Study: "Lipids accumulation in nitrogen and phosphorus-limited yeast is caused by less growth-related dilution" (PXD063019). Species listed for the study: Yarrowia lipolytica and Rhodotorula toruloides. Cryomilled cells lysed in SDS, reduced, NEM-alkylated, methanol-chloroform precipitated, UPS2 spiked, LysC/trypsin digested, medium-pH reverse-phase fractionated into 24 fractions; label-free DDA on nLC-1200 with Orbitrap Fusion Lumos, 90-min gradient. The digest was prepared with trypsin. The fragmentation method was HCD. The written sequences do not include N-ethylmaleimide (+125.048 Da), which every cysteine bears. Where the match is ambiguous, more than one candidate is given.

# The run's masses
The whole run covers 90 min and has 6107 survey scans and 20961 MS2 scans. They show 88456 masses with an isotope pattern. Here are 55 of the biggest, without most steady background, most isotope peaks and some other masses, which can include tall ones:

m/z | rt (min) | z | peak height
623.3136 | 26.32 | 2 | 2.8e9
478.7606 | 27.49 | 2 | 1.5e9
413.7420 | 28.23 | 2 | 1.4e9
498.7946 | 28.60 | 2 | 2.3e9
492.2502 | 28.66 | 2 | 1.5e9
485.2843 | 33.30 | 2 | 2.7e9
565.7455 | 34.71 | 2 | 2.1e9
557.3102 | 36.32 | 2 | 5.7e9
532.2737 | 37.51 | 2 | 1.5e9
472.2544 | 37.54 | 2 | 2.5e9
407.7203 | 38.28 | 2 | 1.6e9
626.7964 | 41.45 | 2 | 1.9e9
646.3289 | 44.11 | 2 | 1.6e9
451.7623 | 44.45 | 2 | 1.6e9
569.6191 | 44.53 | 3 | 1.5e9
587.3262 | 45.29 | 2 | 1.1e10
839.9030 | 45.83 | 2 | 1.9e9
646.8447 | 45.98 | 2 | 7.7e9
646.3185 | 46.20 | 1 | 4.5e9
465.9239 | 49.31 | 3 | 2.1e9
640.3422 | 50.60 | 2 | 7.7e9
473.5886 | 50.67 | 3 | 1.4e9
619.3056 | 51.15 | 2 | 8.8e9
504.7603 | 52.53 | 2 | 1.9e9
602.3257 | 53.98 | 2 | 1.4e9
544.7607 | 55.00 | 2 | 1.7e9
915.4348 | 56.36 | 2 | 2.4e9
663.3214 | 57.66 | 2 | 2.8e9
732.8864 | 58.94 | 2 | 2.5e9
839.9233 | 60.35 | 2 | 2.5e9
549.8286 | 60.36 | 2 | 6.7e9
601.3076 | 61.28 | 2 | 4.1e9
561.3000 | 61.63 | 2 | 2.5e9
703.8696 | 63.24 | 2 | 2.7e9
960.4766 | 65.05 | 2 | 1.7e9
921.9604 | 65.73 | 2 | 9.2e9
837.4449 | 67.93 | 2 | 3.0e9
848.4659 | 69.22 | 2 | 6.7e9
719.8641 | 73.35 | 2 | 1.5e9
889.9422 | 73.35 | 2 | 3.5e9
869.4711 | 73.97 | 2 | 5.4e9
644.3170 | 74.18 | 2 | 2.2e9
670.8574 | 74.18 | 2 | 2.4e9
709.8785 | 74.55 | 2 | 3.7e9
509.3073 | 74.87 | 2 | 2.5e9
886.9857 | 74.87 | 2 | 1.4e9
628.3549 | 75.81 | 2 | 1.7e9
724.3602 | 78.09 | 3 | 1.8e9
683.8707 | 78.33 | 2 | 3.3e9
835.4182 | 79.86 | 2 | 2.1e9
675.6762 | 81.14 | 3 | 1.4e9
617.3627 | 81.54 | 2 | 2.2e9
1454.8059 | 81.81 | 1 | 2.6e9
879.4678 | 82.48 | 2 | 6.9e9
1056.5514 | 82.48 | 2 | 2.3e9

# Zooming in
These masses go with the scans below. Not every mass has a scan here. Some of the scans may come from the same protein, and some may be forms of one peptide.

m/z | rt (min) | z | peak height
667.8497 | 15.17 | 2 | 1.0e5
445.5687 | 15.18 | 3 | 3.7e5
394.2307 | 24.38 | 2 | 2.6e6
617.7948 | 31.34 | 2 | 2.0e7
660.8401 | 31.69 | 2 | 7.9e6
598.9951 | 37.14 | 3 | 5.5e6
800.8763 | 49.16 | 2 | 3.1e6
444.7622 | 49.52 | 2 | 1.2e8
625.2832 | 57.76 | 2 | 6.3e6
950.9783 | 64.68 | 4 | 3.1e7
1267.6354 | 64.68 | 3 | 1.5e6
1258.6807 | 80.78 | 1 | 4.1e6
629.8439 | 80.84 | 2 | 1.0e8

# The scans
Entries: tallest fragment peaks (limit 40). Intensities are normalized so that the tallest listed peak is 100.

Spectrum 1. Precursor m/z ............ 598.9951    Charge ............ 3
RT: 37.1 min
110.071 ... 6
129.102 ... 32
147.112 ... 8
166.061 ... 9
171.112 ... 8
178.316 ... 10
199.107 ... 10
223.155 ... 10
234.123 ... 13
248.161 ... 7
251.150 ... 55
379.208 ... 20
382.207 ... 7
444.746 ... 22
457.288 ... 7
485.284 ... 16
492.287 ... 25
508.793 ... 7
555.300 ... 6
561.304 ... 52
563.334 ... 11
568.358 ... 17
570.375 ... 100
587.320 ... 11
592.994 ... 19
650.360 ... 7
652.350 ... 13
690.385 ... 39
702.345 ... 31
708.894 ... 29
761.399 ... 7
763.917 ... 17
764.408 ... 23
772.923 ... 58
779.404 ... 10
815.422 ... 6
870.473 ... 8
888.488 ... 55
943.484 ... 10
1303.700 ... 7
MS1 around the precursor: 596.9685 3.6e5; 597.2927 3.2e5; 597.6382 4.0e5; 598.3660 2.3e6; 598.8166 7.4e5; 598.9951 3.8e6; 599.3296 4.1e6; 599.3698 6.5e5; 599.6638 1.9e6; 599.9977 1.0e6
Peak annotations: {"147.112": "y1", "248.161": "y2", "690.385": "y6", "888.488": "y8", "444.746": "y8++", "508.793": "y9++", "708.894": "y13++", "772.923": "y14++", "561.304": "y15+++", "251.150": "b2", "379.208": "b3", "492.287": "b4", "563.334": "b5", "650.360": "b6", "779.404": "b7", "1303.700": "b12", "652.350": "b12++", "129.102": "y1-H2O", "870.473": "y8-H2O", "763.917": "y14-H2O++", "764.408": "y14-NH3++", "761.399": "b7-H2O", "223.155": "a2", "592.994": "precursor-H2O+++", "171.112": "internal PT-CO", "199.107": "internal PT", "110.071": "imm. H"}
Call: LHQLASEKPTPTPFTK
Reliability: 99%
Other contenders: -
Protein: P-loop containing nucleoside triphosphate hydrolase protein (AAT19DRAFT_11721, A0A2S9ZWE1)

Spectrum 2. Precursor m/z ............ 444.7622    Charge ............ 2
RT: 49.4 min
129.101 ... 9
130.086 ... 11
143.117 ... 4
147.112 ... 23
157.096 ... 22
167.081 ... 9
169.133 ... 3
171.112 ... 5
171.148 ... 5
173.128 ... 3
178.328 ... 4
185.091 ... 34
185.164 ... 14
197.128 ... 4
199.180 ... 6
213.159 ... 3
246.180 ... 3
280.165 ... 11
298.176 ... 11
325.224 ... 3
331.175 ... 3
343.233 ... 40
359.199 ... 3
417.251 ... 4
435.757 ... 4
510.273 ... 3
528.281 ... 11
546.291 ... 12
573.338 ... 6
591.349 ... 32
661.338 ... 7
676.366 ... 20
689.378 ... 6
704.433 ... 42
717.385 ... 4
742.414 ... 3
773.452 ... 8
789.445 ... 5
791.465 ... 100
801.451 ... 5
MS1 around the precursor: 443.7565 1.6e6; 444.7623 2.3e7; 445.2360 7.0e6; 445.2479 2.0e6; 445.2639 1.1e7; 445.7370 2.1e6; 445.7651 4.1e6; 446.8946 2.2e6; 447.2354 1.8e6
Peak annotations: -
Call: no peptide assigned

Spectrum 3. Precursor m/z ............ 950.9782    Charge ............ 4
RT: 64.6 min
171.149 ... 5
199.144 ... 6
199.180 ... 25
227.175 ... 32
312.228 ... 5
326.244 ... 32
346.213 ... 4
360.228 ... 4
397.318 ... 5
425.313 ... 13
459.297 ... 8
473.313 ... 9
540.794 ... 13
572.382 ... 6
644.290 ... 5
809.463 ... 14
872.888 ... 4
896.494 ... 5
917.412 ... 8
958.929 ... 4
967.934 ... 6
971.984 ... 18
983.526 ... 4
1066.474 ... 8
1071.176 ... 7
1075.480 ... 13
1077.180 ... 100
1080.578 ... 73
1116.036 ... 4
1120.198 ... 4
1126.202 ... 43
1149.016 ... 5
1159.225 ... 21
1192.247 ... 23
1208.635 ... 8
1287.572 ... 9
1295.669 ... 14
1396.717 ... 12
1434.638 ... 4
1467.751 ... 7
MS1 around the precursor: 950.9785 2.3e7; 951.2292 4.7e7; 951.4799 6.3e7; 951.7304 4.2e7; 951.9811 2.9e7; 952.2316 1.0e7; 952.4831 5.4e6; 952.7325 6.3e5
Peak annotations: {"809.463": "y7", "896.494": "y8", "983.526": "y9", "1080.578": "y10", "540.794": "y10++", "1208.635": "y11", "1295.669": "y12", "1396.717": "y13", "1467.751": "y14", "971.984": "y19++", "1116.036": "y22++", "1077.180": "y33+++", "1126.202": "y34+++", "1159.225": "y35+++", "1192.247": "y36+++", "227.175": "b2", "326.244": "b3", "425.313": "b4", "572.382": "b5", "199.180": "a2", "397.318": "a4", "171.149": "internal VV-CO", "199.144": "internal VV", "312.228": "internal IVV", "346.213": "internal VVF", "459.297": "internal IVVF"}
Call: LIVVFPGGGRPAYGADSSNPYGSAATSQPSSPSTVHIR
Reliability: 90%
Other contenders: -
Protein: Protein transport protein sec16 (FGENESH: predicted gene_6.397, A0A0K3CCZ0)

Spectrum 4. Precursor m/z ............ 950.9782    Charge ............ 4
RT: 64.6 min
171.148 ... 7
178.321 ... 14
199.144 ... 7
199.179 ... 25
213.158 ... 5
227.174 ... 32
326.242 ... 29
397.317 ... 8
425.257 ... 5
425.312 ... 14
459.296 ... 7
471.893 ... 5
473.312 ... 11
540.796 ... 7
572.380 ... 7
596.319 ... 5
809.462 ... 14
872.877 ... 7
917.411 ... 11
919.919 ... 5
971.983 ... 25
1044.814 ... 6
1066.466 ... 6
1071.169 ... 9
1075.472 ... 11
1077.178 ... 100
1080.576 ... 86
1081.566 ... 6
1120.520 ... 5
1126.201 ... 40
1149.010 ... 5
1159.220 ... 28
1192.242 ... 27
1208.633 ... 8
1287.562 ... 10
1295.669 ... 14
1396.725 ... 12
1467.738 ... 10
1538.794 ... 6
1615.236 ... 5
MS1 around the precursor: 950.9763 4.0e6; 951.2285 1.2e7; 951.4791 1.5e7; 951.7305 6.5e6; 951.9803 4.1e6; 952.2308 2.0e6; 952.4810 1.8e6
The same precursor as scan 3 and at about the same time. The peaks in common include that scan's y12, y13, y14, y19++, y33+++, y34+++, y35+++ and y36+++.
Peak annotations: {"425.257": "y3", "809.462": "y7", "1080.576": "y10", "540.796": "y10++", "1208.633": "y11", "1295.669": "y12", "1396.725": "y13", "1467.738": "y14", "1538.794": "y15", "971.983": "y19++", "1044.814": "y32+++", "1077.178": "y33+++", "1126.201": "y34+++", "1159.220": "y35+++", "1192.242": "y36+++", "227.174": "b2", "326.242": "b3", "425.312": "b4", "572.380": "b5", "199.179": "a2", "397.317": "a4", "171.148": "internal VV-CO", "199.144": "internal VV", "213.158": "internal IV", "459.296": "internal IVVF"}
Call: LIVVFPGGGRPAYGADSSNPYGSAATSQPSSPSTVHIR
Reliability: 90%
Other contenders: -
Protein: Protein transport protein sec16 (FGENESH: predicted gene_6.397, A0A0K3CCZ0)

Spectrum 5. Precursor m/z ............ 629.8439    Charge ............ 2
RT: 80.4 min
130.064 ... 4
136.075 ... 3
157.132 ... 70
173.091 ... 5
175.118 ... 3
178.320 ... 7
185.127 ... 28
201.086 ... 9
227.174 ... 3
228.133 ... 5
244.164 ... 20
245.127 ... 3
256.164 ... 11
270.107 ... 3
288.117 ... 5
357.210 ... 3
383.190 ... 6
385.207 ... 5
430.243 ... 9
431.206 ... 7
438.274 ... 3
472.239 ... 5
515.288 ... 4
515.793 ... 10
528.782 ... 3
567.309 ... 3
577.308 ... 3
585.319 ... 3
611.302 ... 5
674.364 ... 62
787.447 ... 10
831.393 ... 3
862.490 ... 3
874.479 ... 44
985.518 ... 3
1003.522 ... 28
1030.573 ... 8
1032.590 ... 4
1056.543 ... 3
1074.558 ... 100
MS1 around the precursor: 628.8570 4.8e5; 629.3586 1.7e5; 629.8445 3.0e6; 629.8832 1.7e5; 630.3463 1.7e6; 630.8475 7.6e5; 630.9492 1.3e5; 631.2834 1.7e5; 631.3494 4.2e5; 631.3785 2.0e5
Peak annotations: {"244.164": "y2", "430.243": "y3", "577.308": "y4", "674.364": "y5", "787.447": "y6", "874.479": "y7", "1003.522": "y8", "1074.558": "y9", "185.127": "b2", "256.164": "b3", "385.207": "b4", "472.239": "b5", "585.319": "b6", "985.518": "y8-H2O", "1056.543": "y9-H2O", "528.782": "y9-H2O++", "567.309": "b6-H2O", "157.132": "a2", "357.210": "a4", "173.091": "internal AE-CO", "201.086": "internal AE", "245.127": "internal PF", "270.107": "internal AES-H2O", "288.117": "internal AES", "431.206": "internal PFW"}
Call: AIAESLPFWPK
Reliability: 99%
Other contenders: -
Protein: BY PROTMAP: gi|342320572|gb|EGU12512.1| putative Ran GTPase activator [Rhodotorula glutinis ATCC 204091] (FGENESH: predicted gene_7.25, A0A0K3CDJ9)

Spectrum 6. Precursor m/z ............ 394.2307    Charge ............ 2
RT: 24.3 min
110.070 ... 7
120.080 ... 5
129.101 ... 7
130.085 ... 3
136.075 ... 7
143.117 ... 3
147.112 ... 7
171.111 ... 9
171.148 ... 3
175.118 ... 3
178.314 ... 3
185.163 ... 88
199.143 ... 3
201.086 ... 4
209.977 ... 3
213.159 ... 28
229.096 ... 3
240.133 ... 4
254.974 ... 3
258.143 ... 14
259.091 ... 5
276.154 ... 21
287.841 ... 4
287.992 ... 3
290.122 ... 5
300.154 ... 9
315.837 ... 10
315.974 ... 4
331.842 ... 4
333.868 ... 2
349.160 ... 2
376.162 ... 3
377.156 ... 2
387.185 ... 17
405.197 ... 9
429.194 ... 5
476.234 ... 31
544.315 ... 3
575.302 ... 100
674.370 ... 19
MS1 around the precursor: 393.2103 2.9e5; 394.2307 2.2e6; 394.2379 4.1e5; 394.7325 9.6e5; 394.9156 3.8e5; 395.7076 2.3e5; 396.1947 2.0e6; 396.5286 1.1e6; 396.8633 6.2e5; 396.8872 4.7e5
Peak annotations: {"147.112": "y1", "276.154": "y2", "405.197": "y3", "476.234": "y4", "575.302": "y5", "674.370": "y6", "213.159": "b2", "129.101": "y1-H2O", "130.085": "y1-NH3", "258.143": "y2-H2O", "387.185": "y3-H2O", "185.163": "a2", "143.117": "internal VA-CO", "171.111": "internal VA", "171.148": "internal VV-CO", "199.143": "internal VV", "201.086": "internal AE", "259.091": "internal EE", "300.154": "internal VAE", "429.194": "internal VAEE"}
Call: LVVAEEK
Reliability: 98%
Other contenders: -
Protein: P-loop containing nucleoside triphosphate hydrolase protein (AAT19DRAFT_11721, A0A2S9ZWE1)

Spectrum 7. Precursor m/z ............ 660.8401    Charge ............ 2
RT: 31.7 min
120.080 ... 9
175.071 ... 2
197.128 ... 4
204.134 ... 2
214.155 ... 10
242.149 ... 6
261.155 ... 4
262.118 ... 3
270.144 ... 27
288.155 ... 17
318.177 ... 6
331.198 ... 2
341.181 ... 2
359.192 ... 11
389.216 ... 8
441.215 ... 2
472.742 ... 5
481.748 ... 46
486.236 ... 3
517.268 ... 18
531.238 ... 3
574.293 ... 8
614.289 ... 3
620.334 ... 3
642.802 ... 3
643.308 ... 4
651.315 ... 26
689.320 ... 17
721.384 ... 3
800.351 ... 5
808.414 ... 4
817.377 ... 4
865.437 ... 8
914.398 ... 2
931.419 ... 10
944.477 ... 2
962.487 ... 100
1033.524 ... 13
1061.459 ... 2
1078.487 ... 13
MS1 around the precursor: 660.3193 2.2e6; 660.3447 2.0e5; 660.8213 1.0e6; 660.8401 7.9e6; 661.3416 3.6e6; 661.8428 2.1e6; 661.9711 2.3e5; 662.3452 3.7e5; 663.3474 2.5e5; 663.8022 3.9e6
Peak annotations: {"620.334": "y6", "721.384": "y7", "808.414": "y8", "865.437": "y9", "962.487": "y10", "481.748": "y10++", "1033.524": "y11", "517.268": "y11++", "175.071": "b2", "288.155": "b3", "359.192": "b4", "944.477": "y10-H2O", "472.742": "y10-H2O++", "270.144": "b3-H2O", "341.181": "b4-H2O", "331.198": "a4"}
Call: SSIAPGSTSGTLSR
Reliability: 99%
Other contenders: -
Protein: Protein transport protein sec16 (FGENESH: predicted gene_6.397, A0A0K3CCZ0)

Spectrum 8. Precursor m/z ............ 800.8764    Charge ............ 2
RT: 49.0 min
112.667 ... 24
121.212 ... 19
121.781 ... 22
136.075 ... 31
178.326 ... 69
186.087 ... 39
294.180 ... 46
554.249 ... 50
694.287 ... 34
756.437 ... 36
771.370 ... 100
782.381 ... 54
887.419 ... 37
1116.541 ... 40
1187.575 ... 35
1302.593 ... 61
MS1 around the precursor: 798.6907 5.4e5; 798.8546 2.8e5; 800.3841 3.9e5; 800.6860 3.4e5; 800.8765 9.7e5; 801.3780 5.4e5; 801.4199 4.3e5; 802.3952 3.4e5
Peak annotations: {"554.249": "y4", "887.419": "y7", "1302.593": "y11", "186.087": "b2", "782.381": "y6-H2O", "136.075": "imm. Y"}
Call: ANLGEQTSFVYDEK
Reliability: 90%
Other contenders: -
Protein: Protein transport protein sec16 (FGENESH: predicted gene_6.397, A0A0K3CCZ0)

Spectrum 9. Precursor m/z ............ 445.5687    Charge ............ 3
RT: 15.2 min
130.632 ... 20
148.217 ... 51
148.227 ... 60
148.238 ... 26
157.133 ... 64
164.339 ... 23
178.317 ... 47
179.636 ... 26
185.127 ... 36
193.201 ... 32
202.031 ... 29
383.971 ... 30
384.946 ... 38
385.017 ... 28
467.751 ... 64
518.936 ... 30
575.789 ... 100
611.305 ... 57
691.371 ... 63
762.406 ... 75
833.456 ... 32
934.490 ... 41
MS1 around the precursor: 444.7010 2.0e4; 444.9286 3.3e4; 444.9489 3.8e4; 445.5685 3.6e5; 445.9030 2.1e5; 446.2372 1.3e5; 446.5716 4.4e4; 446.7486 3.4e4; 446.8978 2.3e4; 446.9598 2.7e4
Peak annotations: {"691.371": "y6", "762.406": "y7", "833.456": "y8", "934.490": "y9", "467.751": "y9++", "575.789": "y11++", "611.305": "y12++", "185.127": "b2", "157.133": "a2"}
Call: LASETAASTEARK
Reliability: 95%
Other contenders: -
Protein: P-loop containing nucleoside triphosphate hydrolase protein (AAT19DRAFT_11721, A0A2S9ZWE1)

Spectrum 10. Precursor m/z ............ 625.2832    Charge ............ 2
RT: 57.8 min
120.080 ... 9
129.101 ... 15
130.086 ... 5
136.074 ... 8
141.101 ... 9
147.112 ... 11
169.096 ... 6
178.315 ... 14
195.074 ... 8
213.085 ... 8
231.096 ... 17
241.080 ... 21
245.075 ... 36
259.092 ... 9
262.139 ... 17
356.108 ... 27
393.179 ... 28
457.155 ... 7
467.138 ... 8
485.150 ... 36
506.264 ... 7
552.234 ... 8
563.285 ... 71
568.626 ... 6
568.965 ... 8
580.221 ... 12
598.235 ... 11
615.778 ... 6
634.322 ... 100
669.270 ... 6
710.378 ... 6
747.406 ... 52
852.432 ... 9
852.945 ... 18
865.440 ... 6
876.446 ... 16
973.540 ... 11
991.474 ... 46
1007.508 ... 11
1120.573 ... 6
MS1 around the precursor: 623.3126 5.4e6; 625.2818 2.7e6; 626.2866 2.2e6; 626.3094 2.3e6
Peak annotations: {"147.112": "y1", "262.139": "y2", "393.179": "y3", "506.264": "y4", "563.285": "y5", "634.322": "y6", "747.406": "y7", "876.446": "y8", "991.474": "y9", "259.092": "b2", "129.101": "y1-H2O", "130.086": "y1-NH3", "241.080": "b2-H2O", "356.108": "b3-H2O", "485.150": "b4-H2O", "598.235": "b5-H2O", "669.270": "b6-H2O", "231.096": "a2", "245.075": "internal ED"}
Call: EEDELAGLMDK
Reliability: 99%
Other contenders: -
Protein: BY PROTMAP: gi|342320572|gb|EGU12512.1| putative Ran GTPase activator [Rhodotorula glutinis ATCC 204091] (FGENESH: predicted gene_7.25, A0A0K3CDJ9)

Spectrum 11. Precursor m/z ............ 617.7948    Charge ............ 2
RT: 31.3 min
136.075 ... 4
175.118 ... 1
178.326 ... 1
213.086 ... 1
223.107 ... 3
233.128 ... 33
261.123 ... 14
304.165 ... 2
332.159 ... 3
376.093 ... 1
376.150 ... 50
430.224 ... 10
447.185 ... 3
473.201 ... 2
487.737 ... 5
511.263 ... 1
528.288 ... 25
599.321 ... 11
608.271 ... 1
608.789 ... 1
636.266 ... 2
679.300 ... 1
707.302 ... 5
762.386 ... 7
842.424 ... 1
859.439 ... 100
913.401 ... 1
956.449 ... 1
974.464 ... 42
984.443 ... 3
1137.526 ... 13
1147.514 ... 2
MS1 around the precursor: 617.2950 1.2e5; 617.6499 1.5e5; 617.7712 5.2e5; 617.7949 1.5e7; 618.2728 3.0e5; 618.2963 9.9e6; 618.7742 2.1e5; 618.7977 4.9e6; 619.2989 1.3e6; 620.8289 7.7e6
Peak annotations: {"175.118": "y1", "528.288": "y5", "599.321": "y6", "762.386": "y7", "859.439": "y8", "430.224": "y8++", "974.464": "y9", "487.737": "y9++", "1137.526": "y10", "261.123": "b2", "376.150": "b3", "473.201": "b4", "636.266": "b5", "707.302": "b6", "511.263": "y5-NH3", "956.449": "y9-H2O", "233.128": "a2", "608.271": "a5", "608.789": "precursor-H2O++", "213.086": "internal DP", "332.159": "internal PYA", "447.185": "internal DPYA", "136.075": "imm. Y"}
Call: PYDPYAPAGQR
Reliability: 99%
Other contenders: -
Protein: Protein transport protein sec16 (FGENESH: predicted gene_6.397, A0A0K3CCZ0)

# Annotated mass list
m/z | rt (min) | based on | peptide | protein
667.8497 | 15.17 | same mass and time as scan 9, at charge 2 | LASETAASTEARK | P-loop containing nucleoside triphosphate hydrolase protein (A0A2S9ZWE1)
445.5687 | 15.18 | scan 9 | LASETAASTEARK | P-loop containing nucleoside triphosphate hydrolase protein (A0A2S9ZWE1)
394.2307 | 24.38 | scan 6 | LVVAEEK | P-loop containing nucleoside triphosphate hydrolase protein (A0A2S9ZWE1)
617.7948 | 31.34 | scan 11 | PYDPYAPAGQR | Protein transport protein sec16 (A0A0K3CCZ0)
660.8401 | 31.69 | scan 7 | SSIAPGSTSGTLSR | Protein transport protein sec16 (A0A0K3CCZ0)
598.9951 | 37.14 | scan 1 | LHQLASEKPTPTPFTK | P-loop containing nucleoside triphosphate hydrolase protein (A0A2S9ZWE1)
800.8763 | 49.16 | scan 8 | ANLGEQTSFVYDEK | Protein transport protein sec16 (A0A0K3CCZ0)
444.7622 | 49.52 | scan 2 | unknown | -
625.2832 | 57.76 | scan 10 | EEDELAGLMDK | BY PROTMAP: gi|342320572|gb|EGU12512.1| putative Ran GTPase activator [Rhodotorula glutinis ATCC 204091] (A0A0K3CDJ9)
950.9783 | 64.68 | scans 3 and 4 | LIVVFPGGGRPAYGADSSNPYGSAATSQPSSPSTVHIR | Protein transport protein sec16 (A0A0K3CCZ0)
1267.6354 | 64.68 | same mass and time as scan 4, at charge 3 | LIVVFPGGGRPAYGADSSNPYGSAATSQPSSPSTVHIR | Protein transport protein sec16 (A0A0K3CCZ0)
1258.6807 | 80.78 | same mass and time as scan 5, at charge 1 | AIAESLPFWPK | BY PROTMAP: gi|342320572|gb|EGU12512.1| putative Ran GTPase activator [Rhodotorula glutinis ATCC 204091] (A0A0K3CDJ9)
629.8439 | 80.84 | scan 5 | AIAESLPFWPK | BY PROTMAP: gi|342320572|gb|EGU12512.1| putative Ran GTPase activator [Rhodotorula glutinis ATCC 204091] (A0A0K3CDJ9)

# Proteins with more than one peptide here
- Scans 1, 6 and 9: 3 peptides of P-loop containing nucleoside triphosphate hydrolase protein (AAT19DRAFT_11721, A0A2S9ZWE1). These scans cover residues 579-594, 1065-1077 and 1385-1391 of its 1638 residues.
- Scans 3, 4, 7, 8 and 11: 4 peptides of Protein transport protein sec16 (FGENESH: predicted gene_6.397, A0A0K3CCZ0). These scans cover residues 1156-1166, 1296-1333, 1850-1863 and 2129-2142 of its 2264 residues.
- Scans 5 and 10: 2 peptides of BY PROTMAP: gi|342320572|gb|EGU12512.1| putative Ran GTPase activator [Rhodotorula glutinis ATCC 204091] (FGENESH: predicted gene_7.25, A0A0K3CDJ9). These scans cover residues 243-253 and 390-400 of its 404 residues.